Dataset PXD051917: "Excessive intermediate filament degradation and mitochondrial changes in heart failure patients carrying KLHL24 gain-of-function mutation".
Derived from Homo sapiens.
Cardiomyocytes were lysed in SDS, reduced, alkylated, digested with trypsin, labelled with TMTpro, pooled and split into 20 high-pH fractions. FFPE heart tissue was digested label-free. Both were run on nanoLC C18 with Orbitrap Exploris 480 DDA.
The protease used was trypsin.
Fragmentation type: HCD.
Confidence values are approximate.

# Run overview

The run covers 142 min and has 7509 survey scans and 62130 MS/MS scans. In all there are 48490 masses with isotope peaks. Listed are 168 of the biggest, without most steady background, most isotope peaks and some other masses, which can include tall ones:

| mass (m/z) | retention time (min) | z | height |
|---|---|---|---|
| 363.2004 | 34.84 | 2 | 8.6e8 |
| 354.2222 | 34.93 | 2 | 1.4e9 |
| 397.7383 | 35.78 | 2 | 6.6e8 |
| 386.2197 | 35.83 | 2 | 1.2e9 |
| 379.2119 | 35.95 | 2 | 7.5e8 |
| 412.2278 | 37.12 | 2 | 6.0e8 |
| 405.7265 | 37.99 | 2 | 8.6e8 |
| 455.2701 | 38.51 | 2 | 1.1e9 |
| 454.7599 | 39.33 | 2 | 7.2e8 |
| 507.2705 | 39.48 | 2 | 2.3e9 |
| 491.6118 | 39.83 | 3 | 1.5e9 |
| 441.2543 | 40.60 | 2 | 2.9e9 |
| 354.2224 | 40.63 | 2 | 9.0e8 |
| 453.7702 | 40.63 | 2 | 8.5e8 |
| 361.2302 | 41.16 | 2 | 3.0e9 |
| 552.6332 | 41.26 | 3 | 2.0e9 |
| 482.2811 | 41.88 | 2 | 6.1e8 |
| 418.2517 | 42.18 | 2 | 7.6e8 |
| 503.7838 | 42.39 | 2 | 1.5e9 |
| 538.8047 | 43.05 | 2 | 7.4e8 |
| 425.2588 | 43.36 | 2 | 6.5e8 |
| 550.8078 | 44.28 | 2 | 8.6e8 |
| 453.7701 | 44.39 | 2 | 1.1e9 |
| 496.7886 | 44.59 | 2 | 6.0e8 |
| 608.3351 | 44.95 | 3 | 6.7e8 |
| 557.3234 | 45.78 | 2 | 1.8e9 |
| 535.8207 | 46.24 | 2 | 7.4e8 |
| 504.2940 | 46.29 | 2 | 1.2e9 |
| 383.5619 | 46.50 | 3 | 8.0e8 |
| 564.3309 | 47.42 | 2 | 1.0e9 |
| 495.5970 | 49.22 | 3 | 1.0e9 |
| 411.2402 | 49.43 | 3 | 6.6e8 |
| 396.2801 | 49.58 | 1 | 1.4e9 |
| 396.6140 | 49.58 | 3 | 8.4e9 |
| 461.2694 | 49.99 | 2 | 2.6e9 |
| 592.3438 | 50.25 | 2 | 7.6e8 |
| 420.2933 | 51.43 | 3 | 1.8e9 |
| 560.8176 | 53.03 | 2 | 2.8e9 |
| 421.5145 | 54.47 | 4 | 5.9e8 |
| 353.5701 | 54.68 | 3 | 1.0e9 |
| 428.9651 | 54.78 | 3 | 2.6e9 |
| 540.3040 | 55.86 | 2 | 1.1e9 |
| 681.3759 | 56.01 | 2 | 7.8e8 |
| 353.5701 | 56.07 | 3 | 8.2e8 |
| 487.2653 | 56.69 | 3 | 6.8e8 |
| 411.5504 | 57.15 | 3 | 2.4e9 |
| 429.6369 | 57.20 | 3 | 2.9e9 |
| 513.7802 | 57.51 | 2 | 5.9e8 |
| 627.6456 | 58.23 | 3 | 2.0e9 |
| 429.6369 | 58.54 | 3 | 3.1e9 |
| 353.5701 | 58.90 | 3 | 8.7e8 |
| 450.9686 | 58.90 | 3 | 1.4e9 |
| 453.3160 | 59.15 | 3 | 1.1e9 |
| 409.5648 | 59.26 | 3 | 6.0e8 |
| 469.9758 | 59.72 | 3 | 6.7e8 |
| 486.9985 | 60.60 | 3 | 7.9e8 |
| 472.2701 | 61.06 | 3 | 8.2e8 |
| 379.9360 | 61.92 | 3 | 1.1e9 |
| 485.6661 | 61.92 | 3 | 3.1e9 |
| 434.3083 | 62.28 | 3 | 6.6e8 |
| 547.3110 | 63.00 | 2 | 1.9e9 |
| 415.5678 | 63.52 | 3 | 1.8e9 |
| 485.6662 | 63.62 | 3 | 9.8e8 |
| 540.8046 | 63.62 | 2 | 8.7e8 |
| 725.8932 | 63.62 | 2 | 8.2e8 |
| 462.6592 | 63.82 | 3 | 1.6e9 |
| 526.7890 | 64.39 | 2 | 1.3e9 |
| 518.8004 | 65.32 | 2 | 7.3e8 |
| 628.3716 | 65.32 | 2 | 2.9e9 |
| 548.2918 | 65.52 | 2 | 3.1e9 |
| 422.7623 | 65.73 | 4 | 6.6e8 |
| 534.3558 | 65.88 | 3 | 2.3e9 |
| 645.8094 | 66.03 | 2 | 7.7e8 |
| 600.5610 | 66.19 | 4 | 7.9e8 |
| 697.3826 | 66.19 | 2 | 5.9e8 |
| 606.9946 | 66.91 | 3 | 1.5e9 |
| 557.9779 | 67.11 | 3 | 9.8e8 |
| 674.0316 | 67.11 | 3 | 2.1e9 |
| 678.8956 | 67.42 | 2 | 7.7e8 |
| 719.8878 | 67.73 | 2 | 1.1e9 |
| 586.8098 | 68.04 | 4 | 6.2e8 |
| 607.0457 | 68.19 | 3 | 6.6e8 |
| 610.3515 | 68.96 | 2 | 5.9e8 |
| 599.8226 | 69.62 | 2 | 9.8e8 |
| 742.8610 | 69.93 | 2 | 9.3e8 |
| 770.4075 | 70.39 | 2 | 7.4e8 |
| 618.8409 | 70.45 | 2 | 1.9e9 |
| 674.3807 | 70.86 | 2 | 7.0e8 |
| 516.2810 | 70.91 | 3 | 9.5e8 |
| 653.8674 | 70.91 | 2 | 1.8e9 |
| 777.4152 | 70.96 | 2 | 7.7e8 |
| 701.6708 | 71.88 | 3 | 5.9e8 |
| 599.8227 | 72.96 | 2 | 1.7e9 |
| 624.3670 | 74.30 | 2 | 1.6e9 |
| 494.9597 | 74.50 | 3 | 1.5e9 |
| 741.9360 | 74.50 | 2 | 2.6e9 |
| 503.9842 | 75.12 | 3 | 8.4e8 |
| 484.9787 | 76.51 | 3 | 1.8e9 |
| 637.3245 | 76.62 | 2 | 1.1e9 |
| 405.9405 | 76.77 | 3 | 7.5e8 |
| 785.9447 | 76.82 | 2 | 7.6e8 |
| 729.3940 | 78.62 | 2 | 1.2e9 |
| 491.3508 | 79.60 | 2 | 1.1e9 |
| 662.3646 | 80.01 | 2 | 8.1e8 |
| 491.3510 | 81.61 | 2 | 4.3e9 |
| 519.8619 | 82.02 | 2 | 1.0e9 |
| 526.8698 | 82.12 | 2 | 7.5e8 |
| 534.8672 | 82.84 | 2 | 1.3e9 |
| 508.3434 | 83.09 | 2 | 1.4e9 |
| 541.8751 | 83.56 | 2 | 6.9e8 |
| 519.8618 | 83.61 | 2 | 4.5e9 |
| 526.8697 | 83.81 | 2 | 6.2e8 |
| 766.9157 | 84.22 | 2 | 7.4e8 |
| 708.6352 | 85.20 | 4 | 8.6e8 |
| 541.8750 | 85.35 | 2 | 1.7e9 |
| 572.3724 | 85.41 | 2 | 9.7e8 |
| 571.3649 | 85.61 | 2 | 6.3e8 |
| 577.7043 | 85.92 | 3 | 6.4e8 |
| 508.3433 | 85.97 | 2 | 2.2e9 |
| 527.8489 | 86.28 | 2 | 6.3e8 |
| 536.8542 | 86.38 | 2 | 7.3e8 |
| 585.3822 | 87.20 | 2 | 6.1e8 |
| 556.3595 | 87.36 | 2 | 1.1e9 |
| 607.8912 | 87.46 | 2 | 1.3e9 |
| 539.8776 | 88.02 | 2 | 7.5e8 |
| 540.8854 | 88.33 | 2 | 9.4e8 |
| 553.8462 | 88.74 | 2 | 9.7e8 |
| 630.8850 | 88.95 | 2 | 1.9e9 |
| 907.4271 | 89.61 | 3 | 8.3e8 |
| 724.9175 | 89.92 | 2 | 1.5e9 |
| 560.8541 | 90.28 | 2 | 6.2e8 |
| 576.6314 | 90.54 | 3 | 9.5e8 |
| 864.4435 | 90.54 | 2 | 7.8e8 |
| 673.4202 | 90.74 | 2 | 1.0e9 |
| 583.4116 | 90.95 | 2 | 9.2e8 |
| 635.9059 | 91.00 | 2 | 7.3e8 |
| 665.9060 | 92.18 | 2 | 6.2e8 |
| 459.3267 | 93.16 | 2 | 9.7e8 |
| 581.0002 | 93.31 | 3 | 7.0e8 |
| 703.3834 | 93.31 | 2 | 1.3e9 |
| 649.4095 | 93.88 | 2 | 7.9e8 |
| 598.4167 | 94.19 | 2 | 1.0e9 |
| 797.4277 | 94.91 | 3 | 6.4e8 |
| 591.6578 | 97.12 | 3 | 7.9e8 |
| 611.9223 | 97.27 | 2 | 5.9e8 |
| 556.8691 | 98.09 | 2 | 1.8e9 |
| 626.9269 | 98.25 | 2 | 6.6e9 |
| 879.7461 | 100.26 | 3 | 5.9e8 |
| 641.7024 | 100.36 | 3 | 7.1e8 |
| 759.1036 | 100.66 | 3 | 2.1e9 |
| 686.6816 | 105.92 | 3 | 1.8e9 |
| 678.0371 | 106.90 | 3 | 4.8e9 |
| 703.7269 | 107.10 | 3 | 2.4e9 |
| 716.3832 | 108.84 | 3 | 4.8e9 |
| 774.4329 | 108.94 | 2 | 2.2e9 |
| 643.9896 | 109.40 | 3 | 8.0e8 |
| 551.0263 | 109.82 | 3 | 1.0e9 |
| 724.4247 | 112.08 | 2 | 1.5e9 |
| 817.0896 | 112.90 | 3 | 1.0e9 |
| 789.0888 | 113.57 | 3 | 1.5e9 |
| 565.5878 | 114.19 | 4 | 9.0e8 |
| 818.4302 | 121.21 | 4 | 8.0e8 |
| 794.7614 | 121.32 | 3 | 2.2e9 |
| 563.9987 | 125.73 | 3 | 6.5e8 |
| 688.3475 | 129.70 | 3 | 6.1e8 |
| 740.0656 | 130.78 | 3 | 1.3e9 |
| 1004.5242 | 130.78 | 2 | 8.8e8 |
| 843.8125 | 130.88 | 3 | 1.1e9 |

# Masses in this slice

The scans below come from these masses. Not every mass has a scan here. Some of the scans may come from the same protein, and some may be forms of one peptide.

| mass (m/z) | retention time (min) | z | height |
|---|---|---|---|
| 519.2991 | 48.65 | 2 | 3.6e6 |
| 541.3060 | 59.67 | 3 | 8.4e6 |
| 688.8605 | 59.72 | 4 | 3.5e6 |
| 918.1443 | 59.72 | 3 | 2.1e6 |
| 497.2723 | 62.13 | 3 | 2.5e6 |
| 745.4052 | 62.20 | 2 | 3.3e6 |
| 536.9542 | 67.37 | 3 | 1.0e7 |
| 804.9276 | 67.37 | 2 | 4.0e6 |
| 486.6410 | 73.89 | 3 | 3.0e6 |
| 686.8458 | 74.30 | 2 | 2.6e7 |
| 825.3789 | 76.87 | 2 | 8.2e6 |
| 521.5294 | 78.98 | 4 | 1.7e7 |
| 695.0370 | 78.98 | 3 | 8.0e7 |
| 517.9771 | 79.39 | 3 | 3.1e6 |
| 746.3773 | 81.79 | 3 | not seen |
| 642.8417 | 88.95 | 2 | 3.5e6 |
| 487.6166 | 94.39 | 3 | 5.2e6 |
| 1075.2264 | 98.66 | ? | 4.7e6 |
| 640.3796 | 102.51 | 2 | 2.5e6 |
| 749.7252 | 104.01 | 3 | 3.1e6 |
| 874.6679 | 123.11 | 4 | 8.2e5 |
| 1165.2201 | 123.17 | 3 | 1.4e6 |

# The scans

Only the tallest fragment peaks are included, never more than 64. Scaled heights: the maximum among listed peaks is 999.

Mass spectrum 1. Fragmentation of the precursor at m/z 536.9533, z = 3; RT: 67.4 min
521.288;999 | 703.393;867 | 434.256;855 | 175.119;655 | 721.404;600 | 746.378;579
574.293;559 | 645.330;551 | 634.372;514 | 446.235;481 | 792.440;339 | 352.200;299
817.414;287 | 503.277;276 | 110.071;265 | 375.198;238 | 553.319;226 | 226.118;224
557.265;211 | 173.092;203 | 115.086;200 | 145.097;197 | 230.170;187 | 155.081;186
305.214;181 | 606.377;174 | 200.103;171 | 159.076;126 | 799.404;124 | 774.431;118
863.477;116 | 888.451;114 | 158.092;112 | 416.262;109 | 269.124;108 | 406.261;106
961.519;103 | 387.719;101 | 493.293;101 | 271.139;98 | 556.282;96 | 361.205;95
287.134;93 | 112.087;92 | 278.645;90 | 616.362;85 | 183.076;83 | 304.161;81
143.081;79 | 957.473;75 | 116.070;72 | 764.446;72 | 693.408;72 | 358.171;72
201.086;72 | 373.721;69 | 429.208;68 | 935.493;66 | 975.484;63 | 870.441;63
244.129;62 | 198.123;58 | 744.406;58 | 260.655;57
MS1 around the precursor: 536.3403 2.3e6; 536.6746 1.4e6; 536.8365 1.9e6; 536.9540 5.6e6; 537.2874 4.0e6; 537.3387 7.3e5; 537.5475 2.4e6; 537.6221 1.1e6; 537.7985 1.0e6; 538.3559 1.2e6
Fragment ions: y1 = 175.12, y2 = 304.16, y3 = 375.20, y4 = 446.24, y5 = 574.29, y6 = 645.33, y7 = 746.38, y8 = 817.41, y9 = 888.45, y10 = 975.48, b1 = 434.26, b2 = 521.29, b3 = 634.37, b4 = 721.40, b5 = 792.44, b6 = 863.48, y1-NH3 = 158.09, y2-NH3 = 287.13, y3-NH3 = 358.17, y4-NH3 = 429.21, y5-H2O = 556.28, y5-NH3 = 557.27, y5-H2O^2 = 278.65, y8-H2O = 799.40, y9-H2O = 870.44, y10-H2O = 957.47, b2-H2O = 503.28, b3-H2O = 616.36, b4-H2O = 703.39, b5-H2O = 774.43, a1 = 406.26, a2 = 493.29, a3 = 606.38, a4 = 693.41, a5 = 764.45, AA-CO internal = 115.09, AA internal = 143.08, AT-CO internal = 145.10, AT-H2O internal = 155.08, SA internal = 159.08, AT internal = 173.09, AE-H2O internal = 183.08, AQ internal = 200.10, AE internal = 201.09, AAT-H2O internal = 226.12, AAT internal = 244.13, AQA internal = 271.14, imm. R-NH3 = 112.09, whole tag = 305.21
Best hit: (tmtpro)-ESLSAATAQAAER - 99%
From: Intermembrane lipid transfer protein VPS13C (VPS13C, Q709C8)

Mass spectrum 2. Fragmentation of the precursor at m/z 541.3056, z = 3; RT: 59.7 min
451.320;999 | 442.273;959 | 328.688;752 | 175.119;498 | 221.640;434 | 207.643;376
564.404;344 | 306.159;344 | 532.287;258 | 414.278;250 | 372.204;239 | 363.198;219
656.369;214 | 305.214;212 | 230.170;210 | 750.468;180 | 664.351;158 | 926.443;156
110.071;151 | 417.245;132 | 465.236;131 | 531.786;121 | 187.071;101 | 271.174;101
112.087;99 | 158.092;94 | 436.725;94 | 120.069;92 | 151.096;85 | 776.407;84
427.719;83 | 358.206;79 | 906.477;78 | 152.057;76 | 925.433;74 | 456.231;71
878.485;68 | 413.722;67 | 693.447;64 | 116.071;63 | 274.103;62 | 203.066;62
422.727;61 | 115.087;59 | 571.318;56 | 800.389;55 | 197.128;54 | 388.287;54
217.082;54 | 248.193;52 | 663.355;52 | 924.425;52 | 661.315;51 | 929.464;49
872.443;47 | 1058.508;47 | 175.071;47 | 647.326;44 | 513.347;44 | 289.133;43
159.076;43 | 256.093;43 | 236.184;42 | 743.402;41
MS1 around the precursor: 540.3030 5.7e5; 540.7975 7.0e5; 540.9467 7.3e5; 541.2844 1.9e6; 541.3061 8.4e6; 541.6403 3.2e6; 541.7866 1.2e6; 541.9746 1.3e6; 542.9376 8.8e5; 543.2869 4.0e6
Fragment ions: y1 = 451.32, y2 = 564.40, y3 = 693.45, y4 = 750.47, b1 = 442.27, b1^2 = 221.64, b2^2 = 271.17, b3 = 656.37, b3^2 = 328.69, b4 = 743.40, b4^2 = 372.20, b5 = 872.44, b5^2 = 436.73, b6 = 929.46, b6^2 = 465.24, b7 = 1058.51, y7-H2O^2 = 532.29, b4-H2O^2 = 363.20, b5-H2O^2 = 427.72, b6-H2O^2 = 456.23, a1 = 414.28, a2 = 513.35, EG-CO internal = 159.08, DS-CO internal = 175.07, EG internal = 187.07, DS internal = 203.07, SE internal = 217.08, SEG-H2O internal = 256.09, SEG internal = 274.10, imm. H = 110.07, whole tag = 305.21
Best hit: (tmtpro)-HVDSEGEIK(tmtpro) - 99%
From: Biotin--protein ligase (HLCS, P50747)

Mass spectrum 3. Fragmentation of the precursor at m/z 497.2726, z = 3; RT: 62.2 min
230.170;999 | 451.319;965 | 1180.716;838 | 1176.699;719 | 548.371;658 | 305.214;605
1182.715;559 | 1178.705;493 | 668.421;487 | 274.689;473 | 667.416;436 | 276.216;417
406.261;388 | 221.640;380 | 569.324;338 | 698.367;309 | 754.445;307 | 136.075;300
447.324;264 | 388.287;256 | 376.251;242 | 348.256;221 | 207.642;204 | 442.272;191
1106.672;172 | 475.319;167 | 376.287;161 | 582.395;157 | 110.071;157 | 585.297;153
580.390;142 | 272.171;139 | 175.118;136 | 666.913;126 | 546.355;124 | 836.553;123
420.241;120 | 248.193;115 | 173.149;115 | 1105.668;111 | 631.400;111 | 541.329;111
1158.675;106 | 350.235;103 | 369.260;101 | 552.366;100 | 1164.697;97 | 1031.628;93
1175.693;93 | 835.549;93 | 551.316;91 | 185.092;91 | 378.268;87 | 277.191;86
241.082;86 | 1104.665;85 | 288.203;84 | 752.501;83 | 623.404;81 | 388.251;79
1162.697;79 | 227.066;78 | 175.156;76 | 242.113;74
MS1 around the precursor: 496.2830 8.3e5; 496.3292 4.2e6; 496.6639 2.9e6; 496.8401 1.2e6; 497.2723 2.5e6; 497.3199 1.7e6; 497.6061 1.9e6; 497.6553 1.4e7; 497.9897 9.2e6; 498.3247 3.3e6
Fragment ions: y1 = 451.32, y2 = 548.37, y2^2 = 274.69, b1 = 406.26, b2 = 569.32, b3 = 698.37, b2-H2O = 551.32, a1 = 378.27, a2 = 541.33, imm. Y = 136.08, whole tag = 305.21
Best hit: (tmtpro)-TYEEDPK(tmtpro) - 95%
From: ATP-dependent RNA helicase DHX29 (DHX29, Q7Z478)

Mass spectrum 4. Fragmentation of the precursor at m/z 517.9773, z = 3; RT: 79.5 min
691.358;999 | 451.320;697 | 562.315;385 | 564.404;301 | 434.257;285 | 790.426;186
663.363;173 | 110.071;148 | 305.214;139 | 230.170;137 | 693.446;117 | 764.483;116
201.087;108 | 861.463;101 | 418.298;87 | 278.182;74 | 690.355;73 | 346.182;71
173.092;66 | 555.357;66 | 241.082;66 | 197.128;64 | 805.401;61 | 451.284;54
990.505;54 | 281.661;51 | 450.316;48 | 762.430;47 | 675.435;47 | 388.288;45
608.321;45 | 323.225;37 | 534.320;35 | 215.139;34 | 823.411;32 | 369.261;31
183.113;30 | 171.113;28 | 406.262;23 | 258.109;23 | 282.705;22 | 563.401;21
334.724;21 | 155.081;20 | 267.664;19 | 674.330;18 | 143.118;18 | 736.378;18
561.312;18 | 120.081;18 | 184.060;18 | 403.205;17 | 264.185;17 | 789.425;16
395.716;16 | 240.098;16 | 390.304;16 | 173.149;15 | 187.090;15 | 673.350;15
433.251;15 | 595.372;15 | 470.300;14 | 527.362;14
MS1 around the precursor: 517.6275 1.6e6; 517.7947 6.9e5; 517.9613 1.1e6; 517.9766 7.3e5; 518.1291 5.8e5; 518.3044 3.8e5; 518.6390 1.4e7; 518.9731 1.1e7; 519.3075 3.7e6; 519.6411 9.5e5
Fragment ions: y1 = 451.32, y3 = 595.37, b1 = 418.30, b2 = 555.36, b2^2 = 278.18, b3^2 = 334.72, a1 = 390.30, a2 = 527.36, imm. H = 110.07, whole tag = 305.21
Best hit: (tmtpro)-LHLMASSGK(tmtpro) - 98%
From: Intermembrane lipid transfer protein VPS13C (VPS13C, Q709C8)
Probably co-isolated: (tmtpro)-EQEVAELK(tmtpro), charge 3, m/z 518.64; its peaks: b2 = 562.32, y2 = 564.40, b3 = 691.36, y3 = 693.45, y4 = 764.48, b4 = 790.43, b5 = 861.46, b6 = 990.51

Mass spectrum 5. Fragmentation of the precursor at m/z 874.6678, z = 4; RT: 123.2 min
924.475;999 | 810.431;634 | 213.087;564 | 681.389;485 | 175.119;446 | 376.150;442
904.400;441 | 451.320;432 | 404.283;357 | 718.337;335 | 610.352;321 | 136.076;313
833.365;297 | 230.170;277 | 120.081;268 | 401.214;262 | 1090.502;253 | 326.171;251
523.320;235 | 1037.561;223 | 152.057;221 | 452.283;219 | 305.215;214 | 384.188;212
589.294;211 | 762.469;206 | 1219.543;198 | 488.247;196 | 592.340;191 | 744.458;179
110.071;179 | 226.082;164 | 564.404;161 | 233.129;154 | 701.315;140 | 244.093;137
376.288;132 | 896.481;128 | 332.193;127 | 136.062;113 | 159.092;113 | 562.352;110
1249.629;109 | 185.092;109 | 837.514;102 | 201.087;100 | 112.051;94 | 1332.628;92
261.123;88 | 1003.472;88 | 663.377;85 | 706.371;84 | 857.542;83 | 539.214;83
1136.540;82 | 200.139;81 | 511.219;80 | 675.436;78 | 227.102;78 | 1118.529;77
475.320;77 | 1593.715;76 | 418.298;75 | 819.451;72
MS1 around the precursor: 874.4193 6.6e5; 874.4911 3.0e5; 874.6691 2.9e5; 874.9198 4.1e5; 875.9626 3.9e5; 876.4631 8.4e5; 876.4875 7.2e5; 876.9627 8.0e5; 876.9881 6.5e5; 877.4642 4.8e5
Fragment ions: y1 = 175.12, y3 = 401.21, y4 = 488.25, y5 = 589.29, y6 = 718.34, y7 = 833.37, y8 = 904.40, y9 = 1003.47, y10 = 1090.50, y11 = 1219.54, y12 = 1332.63, y15 = 1593.72, b1 = 452.28, b2 = 523.32, b3 = 610.35, b4 = 681.39, b5 = 810.43, b6 = 924.48, b7 = 1037.56, b9 = 1249.63, y3-NH3 = 384.19, y6-NH3 = 701.32, b3-H2O = 592.34, b4-H2O = 663.38, a6 = 896.48, SP internal = 185.09, AE internal = 201.09, PD internal = 213.09, EN-H2O internal = 226.08, PE internal = 227.10, PY-CO internal = 233.13, EN internal = 244.09, PY internal = 261.12, IPD internal = 326.17, PYD internal = 376.15, PYDY internal = 539.21, imm. F = 120.08, imm. Y = 136.08, whole tag = 305.22
Best hit: (tmtpro)-FASAENIPDLPYDYSSSLESVADETSPER selected as M+2 - 99%
From: Biotin--protein ligase (HLCS, P50747)

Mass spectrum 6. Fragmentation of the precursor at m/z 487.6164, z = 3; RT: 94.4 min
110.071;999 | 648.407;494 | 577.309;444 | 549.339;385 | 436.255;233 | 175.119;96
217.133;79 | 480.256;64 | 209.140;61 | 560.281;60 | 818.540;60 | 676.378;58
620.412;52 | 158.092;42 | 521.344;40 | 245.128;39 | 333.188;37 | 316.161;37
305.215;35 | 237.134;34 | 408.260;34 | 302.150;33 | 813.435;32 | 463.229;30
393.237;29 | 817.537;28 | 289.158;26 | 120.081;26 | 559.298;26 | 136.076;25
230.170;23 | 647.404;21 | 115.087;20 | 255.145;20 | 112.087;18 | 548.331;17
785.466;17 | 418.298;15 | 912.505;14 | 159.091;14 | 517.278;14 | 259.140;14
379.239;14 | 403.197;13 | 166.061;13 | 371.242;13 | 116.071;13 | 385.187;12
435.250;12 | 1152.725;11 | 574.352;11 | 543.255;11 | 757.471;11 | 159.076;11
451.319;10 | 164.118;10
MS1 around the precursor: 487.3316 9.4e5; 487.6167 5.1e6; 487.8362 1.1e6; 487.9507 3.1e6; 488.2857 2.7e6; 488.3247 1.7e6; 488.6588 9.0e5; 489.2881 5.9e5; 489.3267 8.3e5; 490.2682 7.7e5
Fragment ions: y1 = 175.12, y3 = 333.19, y4 = 480.26, y5 = 577.31, y5^2 = 289.16, y6 = 676.38, y7 = 813.44, y8 = 912.51, b1 = 436.26, b2 = 549.34, b3 = 648.41, b4 = 785.47, b4^2 = 393.24, y1-NH3 = 158.09, y2-NH3 = 259.14, y3-NH3 = 316.16, y4-NH3 = 463.23, y5-H2O = 559.30, y5-NH3 = 560.28, a1 = 408.26, a2 = 521.34, a3 = 620.41, a4 = 757.47, GT internal = 159.08, VH-CO internal = 209.14, PF-CO internal = 217.13, VH internal = 237.13, PF internal = 245.13, PFG internal = 302.15, PFGT internal = 403.20, imm. H = 110.07, imm. R-NH3 = 112.09, imm. F = 120.08, whole tag = 305.22
Best hit: (tmtpro)-MIVHVPFGTR - 99%
From: Biotin--protein ligase (HLCS, P50747)

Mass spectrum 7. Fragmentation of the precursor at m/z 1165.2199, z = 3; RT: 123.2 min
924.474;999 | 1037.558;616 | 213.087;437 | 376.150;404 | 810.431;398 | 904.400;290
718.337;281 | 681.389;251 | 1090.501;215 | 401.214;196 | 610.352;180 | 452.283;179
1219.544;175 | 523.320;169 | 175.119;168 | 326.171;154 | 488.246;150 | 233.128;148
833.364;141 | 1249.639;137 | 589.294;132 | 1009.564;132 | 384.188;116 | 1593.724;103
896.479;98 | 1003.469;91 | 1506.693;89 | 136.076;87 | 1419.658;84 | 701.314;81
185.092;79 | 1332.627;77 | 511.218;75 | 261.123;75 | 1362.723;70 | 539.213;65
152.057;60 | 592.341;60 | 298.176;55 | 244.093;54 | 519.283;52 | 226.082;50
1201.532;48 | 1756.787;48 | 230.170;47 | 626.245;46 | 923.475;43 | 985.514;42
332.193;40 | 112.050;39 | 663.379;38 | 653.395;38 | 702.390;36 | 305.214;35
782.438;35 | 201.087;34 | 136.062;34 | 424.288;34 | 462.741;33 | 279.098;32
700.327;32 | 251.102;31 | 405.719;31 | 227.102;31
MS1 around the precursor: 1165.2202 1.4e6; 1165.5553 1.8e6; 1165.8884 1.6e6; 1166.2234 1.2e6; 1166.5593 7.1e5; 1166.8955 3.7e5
Fragment ions: y1 = 175.12, y3 = 401.21, y4 = 488.25, y5 = 589.29, y6 = 718.34, y7 = 833.36, y8 = 904.40, y9 = 1003.47, y10 = 1090.50, y11 = 1219.54, y12 = 1332.63, y13 = 1419.66, y14 = 1506.69, y15 = 1593.72, y16 = 1756.79, b1 = 452.28, b2 = 523.32, b3 = 610.35, b4 = 681.39, b5 = 810.43, b6 = 924.47, b7 = 1037.56, b9 = 1249.64, b10 = 1362.72, y3-NH3 = 384.19, y6-H2O = 700.33, y6-NH3 = 701.31, y11-H2O = 1201.53, b3-H2O = 592.34, b4-H2O = 663.38, a1 = 424.29, a4 = 653.40, a5 = 782.44, a6 = 896.48, a7 = 1009.56, SP internal = 185.09, AE internal = 201.09, PD internal = 213.09, EN-H2O internal = 226.08, PE internal = 227.10, PY-CO internal = 233.13, EN internal = 244.09, YS internal = 251.10, PY internal = 261.12, YD internal = 279.10, IPD internal = 326.17, PYD internal = 376.15, PYDY internal = 539.21, PYDYS internal = 626.25, imm. Y = 136.08, whole tag = 305.21
Best hit: (tmtpro)-FASAENIPDLPYDYSSSLESVADETSPER - 99%
From: Biotin--protein ligase (HLCS, P50747)

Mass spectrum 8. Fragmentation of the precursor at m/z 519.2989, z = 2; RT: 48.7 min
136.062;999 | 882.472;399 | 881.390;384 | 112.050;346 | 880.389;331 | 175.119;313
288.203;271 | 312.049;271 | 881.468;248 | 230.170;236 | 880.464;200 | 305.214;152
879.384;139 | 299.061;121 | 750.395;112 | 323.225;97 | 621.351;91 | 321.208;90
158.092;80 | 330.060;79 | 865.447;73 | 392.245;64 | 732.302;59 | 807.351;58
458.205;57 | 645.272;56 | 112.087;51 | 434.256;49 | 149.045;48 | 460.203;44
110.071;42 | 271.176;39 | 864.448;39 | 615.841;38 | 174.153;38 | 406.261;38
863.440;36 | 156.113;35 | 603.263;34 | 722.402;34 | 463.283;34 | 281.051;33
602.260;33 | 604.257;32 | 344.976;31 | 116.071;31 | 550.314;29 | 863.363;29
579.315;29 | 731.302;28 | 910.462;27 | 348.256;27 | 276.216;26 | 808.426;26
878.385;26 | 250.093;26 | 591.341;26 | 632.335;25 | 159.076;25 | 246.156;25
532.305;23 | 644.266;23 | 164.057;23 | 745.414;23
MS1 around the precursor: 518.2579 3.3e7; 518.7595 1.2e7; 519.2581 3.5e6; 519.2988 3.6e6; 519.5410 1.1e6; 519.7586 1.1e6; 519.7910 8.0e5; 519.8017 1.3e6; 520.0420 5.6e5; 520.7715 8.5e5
Fragment ions: y1 = 175.12, y2 = 288.20, y6 = 632.34, b1 = 406.26, b2 = 463.28, b3 = 550.31, b4 = 621.35, b5 = 750.40, y1-NH3 = 158.09, y2-NH3 = 271.18, b3-H2O = 532.31, a5 = 722.40, imm. R-NH3 = 112.09, whole tag = 305.21
Best hit: (tmtpro)-TGSAELR - 50% or (tmtpro)-TGSAEIR - 50%
I/L variants: identical fragment masses.
From: Protein lin-7 homolog B (LIN7B, Q9HAP6) (or a close relative)

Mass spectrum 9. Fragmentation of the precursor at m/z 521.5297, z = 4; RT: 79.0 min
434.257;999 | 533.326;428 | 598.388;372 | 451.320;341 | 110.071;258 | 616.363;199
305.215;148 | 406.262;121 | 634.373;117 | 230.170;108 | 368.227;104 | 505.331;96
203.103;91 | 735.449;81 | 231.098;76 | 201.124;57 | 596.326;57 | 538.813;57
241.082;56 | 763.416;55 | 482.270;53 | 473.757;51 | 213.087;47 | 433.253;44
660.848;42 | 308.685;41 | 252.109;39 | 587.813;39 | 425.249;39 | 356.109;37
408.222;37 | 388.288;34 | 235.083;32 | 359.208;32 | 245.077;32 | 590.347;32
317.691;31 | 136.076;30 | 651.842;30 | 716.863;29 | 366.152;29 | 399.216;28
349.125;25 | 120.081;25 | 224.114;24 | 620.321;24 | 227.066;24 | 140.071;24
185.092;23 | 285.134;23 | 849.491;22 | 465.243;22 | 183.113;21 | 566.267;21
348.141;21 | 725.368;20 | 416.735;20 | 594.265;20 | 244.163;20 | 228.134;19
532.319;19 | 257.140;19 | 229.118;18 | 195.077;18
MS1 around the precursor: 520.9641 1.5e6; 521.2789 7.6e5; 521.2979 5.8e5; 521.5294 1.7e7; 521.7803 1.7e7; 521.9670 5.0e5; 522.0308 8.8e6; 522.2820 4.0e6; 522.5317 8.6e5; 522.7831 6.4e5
Fragment ions: y1 = 451.32, y2 = 598.39, y3 = 735.45, y3^2 = 368.23, y4 = 849.49, y4^2 = 425.25, y5^2 = 482.27, y6^2 = 538.81, y7^2 = 596.33, y8^2 = 660.85, y9^2 = 725.37, b1 = 434.26, b2 = 533.33, b3 = 634.37, b4 = 763.42, y4-NH3^2 = 416.74, y5-NH3^2 = 473.76, y7-NH3^2 = 587.81, y8-H2O^2 = 651.84, b3-H2O = 616.36, a1 = 406.26, a2 = 505.33, VT-H2O internal = 183.11, VT internal = 201.12, TE-CO internal = 203.10, TE-H2O internal = 213.09, NH-CO internal = 224.11, ED-H2O internal = 227.07, LN internal = 228.13, DL internal = 229.12, TE internal = 231.10, ED internal = 245.08, NH internal = 252.11, HF-CO internal = 257.14, HF internal = 285.13, NNH internal = 366.15, imm. H = 110.07, imm. F = 120.08, whole tag = 305.22
Best hit: (tmtpro)-EVTEEDLNNHFK(tmtpro) - 99%
From: 3-hydroxyisobutyryl-CoA hydrolase, mitochondrial (HIBCH, Q6NVY1)

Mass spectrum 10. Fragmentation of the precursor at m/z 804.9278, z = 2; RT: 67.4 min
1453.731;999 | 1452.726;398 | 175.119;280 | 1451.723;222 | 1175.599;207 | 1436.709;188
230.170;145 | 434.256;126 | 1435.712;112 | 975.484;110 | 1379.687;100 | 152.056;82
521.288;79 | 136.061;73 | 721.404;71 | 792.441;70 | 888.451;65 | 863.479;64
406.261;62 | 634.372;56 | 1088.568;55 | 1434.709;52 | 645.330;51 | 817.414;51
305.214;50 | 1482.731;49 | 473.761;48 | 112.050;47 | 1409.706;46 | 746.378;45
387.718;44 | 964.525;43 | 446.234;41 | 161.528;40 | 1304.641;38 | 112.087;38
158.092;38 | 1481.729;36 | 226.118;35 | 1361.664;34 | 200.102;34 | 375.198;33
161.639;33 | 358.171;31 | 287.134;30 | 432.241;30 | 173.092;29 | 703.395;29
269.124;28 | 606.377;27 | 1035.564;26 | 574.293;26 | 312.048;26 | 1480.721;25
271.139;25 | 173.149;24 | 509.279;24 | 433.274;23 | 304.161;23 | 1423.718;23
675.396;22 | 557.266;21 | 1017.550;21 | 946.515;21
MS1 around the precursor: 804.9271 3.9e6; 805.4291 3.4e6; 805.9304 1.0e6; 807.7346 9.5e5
The same neutral mass as scan 1, in a different charge state and at about the same time. Recurring here: that scan's y3, y4, y5, y6, y7, y8, y9 and y10.
Fragment ions: y1 = 175.12, y2 = 304.16, y3 = 375.20, y4 = 446.23, y5 = 574.29, y6 = 645.33, y7 = 746.38, y8 = 817.41, y9 = 888.45, y10 = 975.48, y11 = 1088.57, y12 = 1175.60, b1 = 434.26, b2 = 521.29, b3 = 634.37, b4 = 721.40, b5 = 792.44, b6 = 863.48, b7 = 964.53, b8 = 1035.56, y1-NH3 = 158.09, y2-NH3 = 287.13, y3-NH3 = 358.17, y5-NH3 = 557.27, b4-H2O = 703.40, b7-H2O = 946.52, b8-H2O = 1017.55, a1 = 406.26, a3 = 606.38, AQA internal = 271.14, imm. R-NH3 = 112.09, whole tag = 305.21
Best hit: (tmtpro)-ESLSAATAQAAER - 99%
From: Intermembrane lipid transfer protein VPS13C (VPS13C, Q709C8)

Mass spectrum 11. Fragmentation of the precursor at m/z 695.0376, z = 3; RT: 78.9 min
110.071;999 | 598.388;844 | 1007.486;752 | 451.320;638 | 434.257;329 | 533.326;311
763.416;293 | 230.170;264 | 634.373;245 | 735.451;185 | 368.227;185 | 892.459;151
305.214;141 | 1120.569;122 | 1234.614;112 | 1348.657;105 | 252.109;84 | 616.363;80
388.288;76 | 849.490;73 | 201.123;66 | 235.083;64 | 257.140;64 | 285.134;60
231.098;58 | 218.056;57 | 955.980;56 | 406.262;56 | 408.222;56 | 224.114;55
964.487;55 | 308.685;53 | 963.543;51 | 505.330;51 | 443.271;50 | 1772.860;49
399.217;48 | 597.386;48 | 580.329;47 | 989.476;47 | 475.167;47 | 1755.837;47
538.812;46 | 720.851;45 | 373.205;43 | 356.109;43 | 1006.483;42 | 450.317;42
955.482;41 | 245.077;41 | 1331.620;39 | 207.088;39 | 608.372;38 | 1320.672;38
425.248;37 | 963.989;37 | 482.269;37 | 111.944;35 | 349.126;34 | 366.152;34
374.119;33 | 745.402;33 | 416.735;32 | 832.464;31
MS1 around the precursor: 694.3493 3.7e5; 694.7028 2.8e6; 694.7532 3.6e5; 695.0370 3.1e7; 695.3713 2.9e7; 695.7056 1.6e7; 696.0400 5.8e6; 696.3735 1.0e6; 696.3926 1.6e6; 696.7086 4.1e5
Same neutral mass as scan 9, in a different charge state and at about the same time. The peaks in common include scan 9's y1, y2, y3, y3^2, y4, y4^2, y5^2 and y6^2.
Fragment ions: y1 = 451.32, y2 = 598.39, y3 = 735.45, y3^2 = 368.23, y4 = 849.49, y4^2 = 425.25, y5^2 = 482.27, y6^2 = 538.81, b1 = 434.26, b2 = 533.33, b3 = 634.37, b4 = 763.42, b5 = 892.46, b6 = 1007.49, b7 = 1120.57, b8 = 1234.61, b9 = 1348.66, y4-NH3 = 832.46, y4-NH3^2 = 416.74, b3-H2O = 616.36, b4-H2O = 745.40, b6-H2O = 989.48, b9-NH3 = 1331.62, a1 = 406.26, a2 = 505.33, VT internal = 201.12, NH-CO internal = 224.11, TE internal = 231.10, ED internal = 245.08, NH internal = 252.11, HF-CO internal = 257.14, HF internal = 285.13, EED-H2O internal = 356.11, NNH internal = 366.15, EED internal = 374.12, TEED internal = 475.17, imm. H = 110.07, whole tag = 305.21
Best hit: (tmtpro)-EVTEEDLNNHFK(tmtpro) - 99%
From: 3-hydroxyisobutyryl-CoA hydrolase, mitochondrial (HIBCH, Q6NVY1)

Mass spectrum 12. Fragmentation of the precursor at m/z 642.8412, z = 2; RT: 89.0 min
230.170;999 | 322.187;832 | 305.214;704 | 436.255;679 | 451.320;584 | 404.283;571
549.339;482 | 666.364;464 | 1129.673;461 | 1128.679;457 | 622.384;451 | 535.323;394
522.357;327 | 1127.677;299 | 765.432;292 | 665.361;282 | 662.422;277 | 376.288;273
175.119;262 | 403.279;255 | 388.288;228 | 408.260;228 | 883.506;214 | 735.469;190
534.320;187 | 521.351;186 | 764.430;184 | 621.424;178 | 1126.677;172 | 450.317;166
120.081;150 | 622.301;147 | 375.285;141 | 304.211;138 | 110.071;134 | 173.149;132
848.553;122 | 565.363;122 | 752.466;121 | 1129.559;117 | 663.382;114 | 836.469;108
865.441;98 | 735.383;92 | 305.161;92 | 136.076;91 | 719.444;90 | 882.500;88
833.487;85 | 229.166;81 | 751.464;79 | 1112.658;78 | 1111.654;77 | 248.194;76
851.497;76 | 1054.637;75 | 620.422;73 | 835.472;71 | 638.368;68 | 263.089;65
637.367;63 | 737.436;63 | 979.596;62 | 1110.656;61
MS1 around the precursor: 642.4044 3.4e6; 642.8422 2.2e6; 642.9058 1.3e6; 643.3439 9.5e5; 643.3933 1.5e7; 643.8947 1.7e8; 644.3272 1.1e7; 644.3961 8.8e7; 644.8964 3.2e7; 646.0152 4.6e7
Fragment ions: y1 = 175.12, y2 = 322.19, y5 = 663.38, y7 = 865.44, b3 = 622.30, b4 = 735.38, y2-NH3 = 305.16, imm. F = 120.08, whole tag = 305.21
Best hit: (tmtpro)-DSDIIDFR - 90%
From: Intermembrane lipid transfer protein VPS13C (VPS13C, Q709C8)

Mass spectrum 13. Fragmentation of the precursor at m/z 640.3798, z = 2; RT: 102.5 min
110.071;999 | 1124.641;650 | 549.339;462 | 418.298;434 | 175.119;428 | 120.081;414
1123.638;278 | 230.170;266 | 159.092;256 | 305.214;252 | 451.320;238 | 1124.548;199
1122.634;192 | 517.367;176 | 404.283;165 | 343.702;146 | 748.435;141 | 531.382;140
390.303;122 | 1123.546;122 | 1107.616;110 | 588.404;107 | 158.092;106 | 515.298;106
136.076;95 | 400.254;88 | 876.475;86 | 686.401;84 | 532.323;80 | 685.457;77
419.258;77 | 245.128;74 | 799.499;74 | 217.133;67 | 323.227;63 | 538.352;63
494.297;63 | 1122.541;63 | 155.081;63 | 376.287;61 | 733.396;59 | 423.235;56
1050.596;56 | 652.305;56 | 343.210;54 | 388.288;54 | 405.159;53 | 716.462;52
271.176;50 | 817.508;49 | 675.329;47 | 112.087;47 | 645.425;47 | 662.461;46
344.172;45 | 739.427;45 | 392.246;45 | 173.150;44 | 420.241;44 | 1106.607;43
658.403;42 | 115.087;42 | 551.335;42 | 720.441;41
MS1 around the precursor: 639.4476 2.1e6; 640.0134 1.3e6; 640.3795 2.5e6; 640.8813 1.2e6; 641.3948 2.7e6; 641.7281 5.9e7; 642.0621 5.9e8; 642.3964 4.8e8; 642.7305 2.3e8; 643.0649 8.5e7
Fragment ions: y1 = 175.12, y4 = 532.32, y7 = 876.48, b1 = 404.28, b2 = 517.37, b3 = 588.40, b4 = 748.44, y1-NH3 = 158.09, y2-NH3 = 271.18, y4-NH3 = 515.30, y5-NH3 = 675.33, a1 = 376.29, a4 = 720.44, C(cam)PF internal = 405.16, imm. R-NH3 = 112.09, imm. F = 120.08, whole tag = 305.21
Best hit: (tmtpro)-VLAC(cam)PFLR - 99%
From: Intermembrane lipid transfer protein VPS13C (VPS13C, Q709C8)

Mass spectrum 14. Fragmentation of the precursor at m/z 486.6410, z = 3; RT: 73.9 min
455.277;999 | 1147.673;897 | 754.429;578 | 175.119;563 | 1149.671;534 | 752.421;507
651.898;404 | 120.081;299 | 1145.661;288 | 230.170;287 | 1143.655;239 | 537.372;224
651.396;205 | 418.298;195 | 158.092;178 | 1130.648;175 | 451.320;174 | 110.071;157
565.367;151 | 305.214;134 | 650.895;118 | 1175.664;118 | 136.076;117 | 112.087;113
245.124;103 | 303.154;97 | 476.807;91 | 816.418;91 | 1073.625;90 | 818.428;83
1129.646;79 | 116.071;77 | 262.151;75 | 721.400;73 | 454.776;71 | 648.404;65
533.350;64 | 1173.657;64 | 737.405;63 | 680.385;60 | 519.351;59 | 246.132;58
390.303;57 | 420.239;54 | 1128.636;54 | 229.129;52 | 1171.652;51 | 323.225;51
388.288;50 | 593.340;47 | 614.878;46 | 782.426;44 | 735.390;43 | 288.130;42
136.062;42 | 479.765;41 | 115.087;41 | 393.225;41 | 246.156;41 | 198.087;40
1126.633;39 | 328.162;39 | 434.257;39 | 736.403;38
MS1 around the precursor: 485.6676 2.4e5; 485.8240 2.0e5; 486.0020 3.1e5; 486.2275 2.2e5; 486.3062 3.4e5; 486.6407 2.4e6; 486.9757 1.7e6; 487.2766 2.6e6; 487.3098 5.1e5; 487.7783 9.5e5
Fragment ions: y1 = 175.12, y2 = 246.16, y3 = 393.23, y5 = 593.34, y6 = 721.40, b3^2 = 476.81, b4^2 = 533.35, y1-NH3 = 158.09, y2-NH3 = 229.13, imm. R-NH3 = 112.09, imm. F = 120.08, whole tag = 305.21
Best hit: (tmtpro)-K(tmtpro)QSLFAR - 90%
From: Intermembrane lipid transfer protein VPS13C (VPS13C, Q709C8)

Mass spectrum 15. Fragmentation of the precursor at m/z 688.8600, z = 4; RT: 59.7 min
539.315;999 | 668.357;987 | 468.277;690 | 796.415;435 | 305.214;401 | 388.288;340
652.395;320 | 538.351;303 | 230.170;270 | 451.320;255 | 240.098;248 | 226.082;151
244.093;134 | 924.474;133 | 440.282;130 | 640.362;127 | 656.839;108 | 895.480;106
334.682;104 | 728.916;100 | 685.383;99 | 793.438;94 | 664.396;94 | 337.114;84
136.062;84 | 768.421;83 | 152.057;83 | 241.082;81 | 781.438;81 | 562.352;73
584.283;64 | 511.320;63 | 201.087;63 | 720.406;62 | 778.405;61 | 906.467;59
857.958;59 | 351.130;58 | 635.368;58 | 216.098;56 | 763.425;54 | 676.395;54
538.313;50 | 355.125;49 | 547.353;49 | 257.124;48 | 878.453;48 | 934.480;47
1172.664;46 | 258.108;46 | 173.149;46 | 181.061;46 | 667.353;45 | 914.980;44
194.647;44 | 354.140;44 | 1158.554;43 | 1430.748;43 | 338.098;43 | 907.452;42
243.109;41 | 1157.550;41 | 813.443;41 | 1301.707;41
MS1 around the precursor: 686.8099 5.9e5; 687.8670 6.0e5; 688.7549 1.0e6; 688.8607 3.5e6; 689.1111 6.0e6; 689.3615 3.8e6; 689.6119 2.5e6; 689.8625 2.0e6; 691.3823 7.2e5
Fragment ions: y1 = 451.32, y2 = 538.35, y3 = 652.40, y4 = 781.44, y5 = 895.48, y6^2 = 664.40, y7^2 = 728.92, y8^2 = 793.44, y9^2 = 857.96, y10^2 = 914.98, b1 = 468.28, b2 = 539.32, b3 = 668.36, b4 = 796.42, b5 = 924.47, y3-NH3 = 635.37, y4-H2O = 763.43, y5-NH3 = 878.45, y7-NH3^2 = 720.41, b4-H2O = 778.41, b5-H2O = 906.47, b5-NH3 = 907.45, a1 = 440.28, a2 = 511.32, a3 = 640.36, a4 = 768.42, AE internal = 201.09, NE-CO internal = 216.10, NE-H2O internal = 226.08, EQ-H2O internal = 240.10, QN internal = 243.11, NE internal = 244.09, QQ internal = 257.12, EQ internal = 258.11, K(tmtpro)N internal = 547.35, EK(tmtpro) internal = 562.35, EK(tmtpro)N internal = 676.40, whole tag = 305.21
Best hit: (tmtpro)-YAEQQNEEEK(tmtpro)NENSK(tmtpro) - 99%
From: ATP-dependent RNA helicase DHX29 (DHX29, Q7Z478)

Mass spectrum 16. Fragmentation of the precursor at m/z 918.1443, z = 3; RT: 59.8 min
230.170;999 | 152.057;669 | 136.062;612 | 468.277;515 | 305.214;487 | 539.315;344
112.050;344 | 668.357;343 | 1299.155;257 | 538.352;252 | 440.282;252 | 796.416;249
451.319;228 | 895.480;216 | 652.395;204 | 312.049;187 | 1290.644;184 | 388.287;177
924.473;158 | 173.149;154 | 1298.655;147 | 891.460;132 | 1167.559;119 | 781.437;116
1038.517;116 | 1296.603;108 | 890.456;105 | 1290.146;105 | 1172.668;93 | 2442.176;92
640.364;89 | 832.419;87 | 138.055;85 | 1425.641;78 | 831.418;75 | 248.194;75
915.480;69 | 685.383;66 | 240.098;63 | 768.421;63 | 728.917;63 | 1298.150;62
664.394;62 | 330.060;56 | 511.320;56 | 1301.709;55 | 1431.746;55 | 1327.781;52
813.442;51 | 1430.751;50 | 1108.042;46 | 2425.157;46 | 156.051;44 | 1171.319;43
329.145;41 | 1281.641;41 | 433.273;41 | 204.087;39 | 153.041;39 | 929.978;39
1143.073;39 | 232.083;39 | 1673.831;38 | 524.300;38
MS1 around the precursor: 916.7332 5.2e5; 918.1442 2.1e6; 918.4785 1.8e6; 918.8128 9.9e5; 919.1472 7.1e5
The same neutral mass as scan 15, at another charge and at about the same time. Recurring here: that scan's b5, y1, y2, y3, y4, y5, y6^2 and y7^2.
Fragment ions: y1 = 451.32, y2 = 538.35, y3 = 652.40, y4 = 781.44, y5 = 895.48, y6 = 1327.78, y6^2 = 664.39, y7^2 = 728.92, y14^2 = 1143.07, b1 = 468.28, b2 = 539.32, b3 = 668.36, b4 = 796.42, b5 = 924.47, b6 = 1038.52, b7 = 1167.56, b8 = 1296.60, b9 = 1425.64, b13^2 = 1108.04, a1 = 440.28, a2 = 511.32, a3 = 640.36, a4 = 768.42, AEQ internal = 329.15, whole tag = 305.21
Best hit: (tmtpro)-YAEQQNEEEK(tmtpro)NENSK(tmtpro) - 99%
From: ATP-dependent RNA helicase DHX29 (DHX29, Q7Z478)

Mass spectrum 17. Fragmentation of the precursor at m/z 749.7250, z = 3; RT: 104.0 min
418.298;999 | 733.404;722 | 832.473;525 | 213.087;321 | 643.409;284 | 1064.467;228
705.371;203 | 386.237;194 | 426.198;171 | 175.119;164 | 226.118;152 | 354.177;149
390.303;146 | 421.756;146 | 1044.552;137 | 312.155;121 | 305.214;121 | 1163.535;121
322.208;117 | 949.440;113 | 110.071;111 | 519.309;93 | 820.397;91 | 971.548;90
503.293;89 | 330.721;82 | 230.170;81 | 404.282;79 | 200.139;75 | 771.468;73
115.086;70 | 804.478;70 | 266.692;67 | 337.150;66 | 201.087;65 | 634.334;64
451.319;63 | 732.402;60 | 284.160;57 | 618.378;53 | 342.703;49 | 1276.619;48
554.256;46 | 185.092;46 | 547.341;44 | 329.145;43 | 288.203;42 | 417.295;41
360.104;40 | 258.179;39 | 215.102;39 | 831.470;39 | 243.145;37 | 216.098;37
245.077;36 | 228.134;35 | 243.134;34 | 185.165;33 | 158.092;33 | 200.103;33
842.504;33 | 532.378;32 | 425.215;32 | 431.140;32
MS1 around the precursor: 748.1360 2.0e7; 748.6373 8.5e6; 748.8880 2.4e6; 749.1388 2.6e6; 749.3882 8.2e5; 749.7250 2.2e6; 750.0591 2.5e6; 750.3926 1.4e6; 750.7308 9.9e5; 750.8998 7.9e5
Fragment ions: y1 = 175.12, y2 = 288.20, y4 = 503.29, y5 = 634.33, y6 = 705.37, y7 = 820.40, y8 = 949.44, y9 = 1064.47, y10 = 1163.54, y11 = 1276.62, b1 = 418.30, b3 = 643.41, b4 = 771.47, b5 = 842.50, b6 = 971.55, y1-NH3 = 158.09, y4-H2O^2 = 243.15, a1 = 390.30, QAE internal = 329.15, PQQ internal = 354.18, DED internal = 360.10, PQQA internal = 425.22, DEDA internal = 431.14, PQQAE internal = 554.26, whole tag = 305.21
Best hit: (tmtpro)-IPQQAELVDEDAMSQIR - 99%
From: Katanin p80 WD40 repeat-containing subunit B1 (KATNB1, Q9BVA0)

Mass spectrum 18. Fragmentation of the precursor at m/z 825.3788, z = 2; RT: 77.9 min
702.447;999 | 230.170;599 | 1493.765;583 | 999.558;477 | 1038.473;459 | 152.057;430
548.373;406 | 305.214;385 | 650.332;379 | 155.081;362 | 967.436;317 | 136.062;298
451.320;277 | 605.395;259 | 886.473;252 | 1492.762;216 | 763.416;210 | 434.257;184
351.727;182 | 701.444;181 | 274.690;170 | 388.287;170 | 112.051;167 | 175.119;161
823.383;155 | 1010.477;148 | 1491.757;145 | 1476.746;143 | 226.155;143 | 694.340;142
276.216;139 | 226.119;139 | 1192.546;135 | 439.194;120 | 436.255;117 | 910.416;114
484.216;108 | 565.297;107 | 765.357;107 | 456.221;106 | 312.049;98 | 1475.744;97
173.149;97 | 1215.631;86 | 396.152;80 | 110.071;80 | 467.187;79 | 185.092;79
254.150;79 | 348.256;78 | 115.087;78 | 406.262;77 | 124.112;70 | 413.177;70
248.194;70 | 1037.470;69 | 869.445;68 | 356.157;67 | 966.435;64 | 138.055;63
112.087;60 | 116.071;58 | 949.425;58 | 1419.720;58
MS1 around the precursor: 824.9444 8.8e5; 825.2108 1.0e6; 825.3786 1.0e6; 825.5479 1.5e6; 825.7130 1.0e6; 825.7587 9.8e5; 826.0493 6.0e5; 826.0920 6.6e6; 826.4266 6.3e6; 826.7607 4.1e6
Fragment ions: none
Best hit: no reliable match
Some peaks fit a peptide that may have been co-isolated: (tmtpro)-MEEESGAPGVPSGNGAPGPK(tmtpro), charge 3, m/z 826.09; its peaks: y1 = 451.32, y2 = 548.37, b2 = 565.30, y3 = 605.40, b3 = 694.34, y4 = 702.45, b4 = 823.38, b5 = 910.42, b6 = 967.44, b7 = 1038.47, b9 = 1192.55

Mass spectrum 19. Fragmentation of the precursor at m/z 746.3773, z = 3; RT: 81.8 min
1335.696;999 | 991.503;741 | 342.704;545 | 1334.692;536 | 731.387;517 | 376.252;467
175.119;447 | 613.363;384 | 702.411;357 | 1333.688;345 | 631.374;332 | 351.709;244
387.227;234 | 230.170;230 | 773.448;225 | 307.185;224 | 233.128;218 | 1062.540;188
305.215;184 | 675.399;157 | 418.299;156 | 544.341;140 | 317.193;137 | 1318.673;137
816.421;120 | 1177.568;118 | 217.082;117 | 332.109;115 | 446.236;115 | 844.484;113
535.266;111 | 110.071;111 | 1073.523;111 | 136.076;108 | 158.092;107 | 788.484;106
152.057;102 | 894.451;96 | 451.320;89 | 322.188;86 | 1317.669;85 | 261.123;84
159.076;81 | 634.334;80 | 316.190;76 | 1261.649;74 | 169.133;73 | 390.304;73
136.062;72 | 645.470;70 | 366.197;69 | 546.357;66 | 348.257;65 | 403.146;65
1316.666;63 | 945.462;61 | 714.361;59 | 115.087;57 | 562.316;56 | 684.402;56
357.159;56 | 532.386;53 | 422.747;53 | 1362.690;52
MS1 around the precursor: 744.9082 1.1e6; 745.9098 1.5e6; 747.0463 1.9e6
Fragment ions: y1 = 175.12, y4 = 535.27, y5 = 634.33, y6 = 731.39, y6^2 = 366.20, y7 = 894.45, y8 = 991.50, y9 = 1062.54, y10 = 1177.57, b1 = 376.25, b3 = 544.34, b4 = 631.37, b5 = 702.41, b6 = 773.45, b7 = 844.48, y1-NH3 = 158.09, y6-NH3 = 714.36, b4-H2O = 613.36, b5-H2O = 684.40, a1 = 348.26, AS internal = 159.08, SE internal = 217.08, PY-CO internal = 233.13, PY internal = 261.12, SED internal = 332.11, PVC(cam) internal = 357.16, ASED internal = 403.15, imm. Y = 136.08, whole tag = 305.22
Best hit: (tmtpro)-APASAAASEDAPYPVC(cam)TVR - 99%
From: Ubiquitin-like modifier-activating enzyme 7 (UBA7, P41226)

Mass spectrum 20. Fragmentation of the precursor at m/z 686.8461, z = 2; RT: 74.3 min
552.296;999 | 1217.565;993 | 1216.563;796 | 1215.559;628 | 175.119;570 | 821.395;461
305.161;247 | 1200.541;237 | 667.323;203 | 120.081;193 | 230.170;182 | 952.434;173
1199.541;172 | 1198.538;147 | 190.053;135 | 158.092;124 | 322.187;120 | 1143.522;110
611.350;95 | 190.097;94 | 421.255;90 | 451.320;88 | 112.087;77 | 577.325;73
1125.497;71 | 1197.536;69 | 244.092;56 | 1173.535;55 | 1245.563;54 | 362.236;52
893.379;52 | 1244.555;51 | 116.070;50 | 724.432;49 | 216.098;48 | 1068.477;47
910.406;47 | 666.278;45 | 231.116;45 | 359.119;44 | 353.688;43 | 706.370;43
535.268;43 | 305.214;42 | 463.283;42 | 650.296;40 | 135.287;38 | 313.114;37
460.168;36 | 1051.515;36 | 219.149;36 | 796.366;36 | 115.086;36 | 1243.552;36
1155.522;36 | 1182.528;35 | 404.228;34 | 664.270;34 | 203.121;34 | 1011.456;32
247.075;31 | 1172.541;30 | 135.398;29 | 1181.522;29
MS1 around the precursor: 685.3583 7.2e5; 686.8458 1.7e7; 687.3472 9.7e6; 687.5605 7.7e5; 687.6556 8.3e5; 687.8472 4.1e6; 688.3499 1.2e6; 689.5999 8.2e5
Fragment ions: y1 = 175.12, y2 = 322.19, y3 = 421.26, y4 = 552.30, y5 = 667.32, y6 = 796.37, y7 = 910.41, y8 = 1011.46, b1 = 362.24, b2 = 463.28, b3 = 577.33, b4 = 706.37, b5 = 821.40, b6 = 952.43, y1-NH3 = 158.09, y2-NH3 = 305.16, y3-NH3 = 404.23, y4-NH3 = 535.27, y5-NH3 = 650.30, y7-NH3 = 893.38, MV-CO internal = 203.12, TN internal = 216.10, MV internal = 231.12, NE internal = 244.09, DM internal = 247.08, NED internal = 359.12, TNED internal = 460.17, imm. R-NH3 = 112.09, imm. F = 120.08, whole tag = 305.21
Best hit: (tmtpro)-GTNEDMVFR - 99%
From: EGF-like repeat and discoidin I-like domain-containing protein 3 (EDIL3, O43854)

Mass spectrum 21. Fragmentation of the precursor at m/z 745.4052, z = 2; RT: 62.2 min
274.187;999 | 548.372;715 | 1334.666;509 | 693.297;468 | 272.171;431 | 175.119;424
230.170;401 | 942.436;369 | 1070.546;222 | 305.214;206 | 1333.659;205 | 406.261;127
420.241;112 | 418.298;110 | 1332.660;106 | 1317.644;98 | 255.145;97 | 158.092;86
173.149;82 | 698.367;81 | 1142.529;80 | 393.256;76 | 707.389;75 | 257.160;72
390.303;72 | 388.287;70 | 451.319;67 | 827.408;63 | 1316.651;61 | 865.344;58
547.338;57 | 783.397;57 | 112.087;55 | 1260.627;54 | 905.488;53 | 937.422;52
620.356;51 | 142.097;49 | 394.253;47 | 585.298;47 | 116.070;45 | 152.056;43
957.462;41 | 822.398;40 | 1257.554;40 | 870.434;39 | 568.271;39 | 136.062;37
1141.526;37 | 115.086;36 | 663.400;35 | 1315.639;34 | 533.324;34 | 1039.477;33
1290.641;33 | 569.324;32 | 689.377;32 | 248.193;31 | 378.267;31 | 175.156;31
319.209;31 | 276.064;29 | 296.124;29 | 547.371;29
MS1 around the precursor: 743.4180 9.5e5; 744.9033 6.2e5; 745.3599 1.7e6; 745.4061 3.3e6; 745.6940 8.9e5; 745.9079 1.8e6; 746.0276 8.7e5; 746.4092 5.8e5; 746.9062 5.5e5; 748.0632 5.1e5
Same neutral mass as scan 3, in a different charge state and at about the same time. Shared peaks include that scan's b1, b2, b3, y1 and y2.
Fragment ions: y1 = 451.32, y2 = 548.37, y3 = 663.40, b1 = 406.26, b2 = 569.32, b3 = 698.37, b4 = 827.41, b5 = 942.44, a1 = 378.27, whole tag = 305.21
Best hit: (tmtpro)-TYEEDPK(tmtpro) - 99%
From: ATP-dependent RNA helicase DHX29 (DHX29, Q7Z478)
Probably co-isolated: (tmtpro)-IEC(cam)DDK(tmtpro)GDGSC(cam)DVR, charge 3, m/z 745.36; its peaks: y1 = 175.12, y2 = 274.19, b2 = 547.34, y6 = 693.30, b4 = 822.40, y8 = 865.34, b5 = 937.42

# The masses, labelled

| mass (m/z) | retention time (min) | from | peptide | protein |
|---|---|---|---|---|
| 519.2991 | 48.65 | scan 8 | (tmtpro)-TGSAELR (I or L uncertain) | LIN7B (or a close relative) |
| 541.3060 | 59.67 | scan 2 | (tmtpro)-HVDSEGEIK(tmtpro) | HLCS |
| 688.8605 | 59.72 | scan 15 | (tmtpro)-YAEQQNEEEK(tmtpro)NENSK(tmtpro) | DHX29 |
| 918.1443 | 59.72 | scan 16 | (tmtpro)-YAEQQNEEEK(tmtpro)NENSK(tmtpro) | DHX29 |
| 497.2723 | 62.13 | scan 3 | (tmtpro)-TYEEDPK(tmtpro) | DHX29 |
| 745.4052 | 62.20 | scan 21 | (tmtpro)-TYEEDPK(tmtpro) | DHX29 |
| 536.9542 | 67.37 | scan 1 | (tmtpro)-ESLSAATAQAAER | VPS13C |
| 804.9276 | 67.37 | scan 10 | (tmtpro)-ESLSAATAQAAER | VPS13C |
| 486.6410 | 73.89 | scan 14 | (tmtpro)-K(tmtpro)QSLFAR | VPS13C |
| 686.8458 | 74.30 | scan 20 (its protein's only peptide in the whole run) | (tmtpro)-GTNEDMVFR | EDIL3 (rests on one peptide) |
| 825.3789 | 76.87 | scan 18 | unlabelled | - |
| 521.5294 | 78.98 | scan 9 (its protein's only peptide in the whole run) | (tmtpro)-EVTEEDLNNHFK(tmtpro) | HIBCH (rests on one peptide) |
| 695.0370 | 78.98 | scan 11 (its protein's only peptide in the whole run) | (tmtpro)-EVTEEDLNNHFK(tmtpro) | HIBCH (rests on one peptide) |
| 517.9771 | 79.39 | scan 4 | (tmtpro)-LHLMASSGK(tmtpro) | VPS13C |
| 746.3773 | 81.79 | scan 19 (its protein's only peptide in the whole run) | (tmtpro)-APASAAASEDAPYPVC(cam)TVR | UBA7 (rests on one peptide) |
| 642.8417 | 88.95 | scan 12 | (tmtpro)-DSDIIDFR | VPS13C |
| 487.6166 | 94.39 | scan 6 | (tmtpro)-MIVHVPFGTR | HLCS |
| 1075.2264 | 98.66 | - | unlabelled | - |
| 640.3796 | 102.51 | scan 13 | (tmtpro)-VLAC(cam)PFLR | VPS13C |
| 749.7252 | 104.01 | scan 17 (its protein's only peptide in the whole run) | (tmtpro)-IPQQAELVDEDAMSQIR | KATNB1 (rests on one peptide) |
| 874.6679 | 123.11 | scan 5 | (tmtpro)-FASAENIPDLPYDYSSSLESVADETSPER selected as M+2 | HLCS |
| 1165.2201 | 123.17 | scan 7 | (tmtpro)-FASAENIPDLPYDYSSSLESVADETSPER | HLCS |

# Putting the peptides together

- Scans 1, 4, 10, 12, 13 and 14: 5 peptides of Intermembrane lipid transfer protein VPS13C (VPS13C, Q709C8). These scans cover residues 1078-1085, 1122-1128, 1212-1224, 1974-1982 and 2156-2163 of its 3753 residues.
- Scans 2, 5, 6 and 7: 3 peptides of Biotin--protein ligase (HLCS, P50747). These scans cover residues 122-150, 315-324 and 406-414 of its 726 residues.
- Scans 3, 15, 16 and 21: 2 peptides of ATP-dependent RNA helicase DHX29 (DHX29, Q7Z478). These scans cover residues 209-215 and 236-250 of its 1369 residues.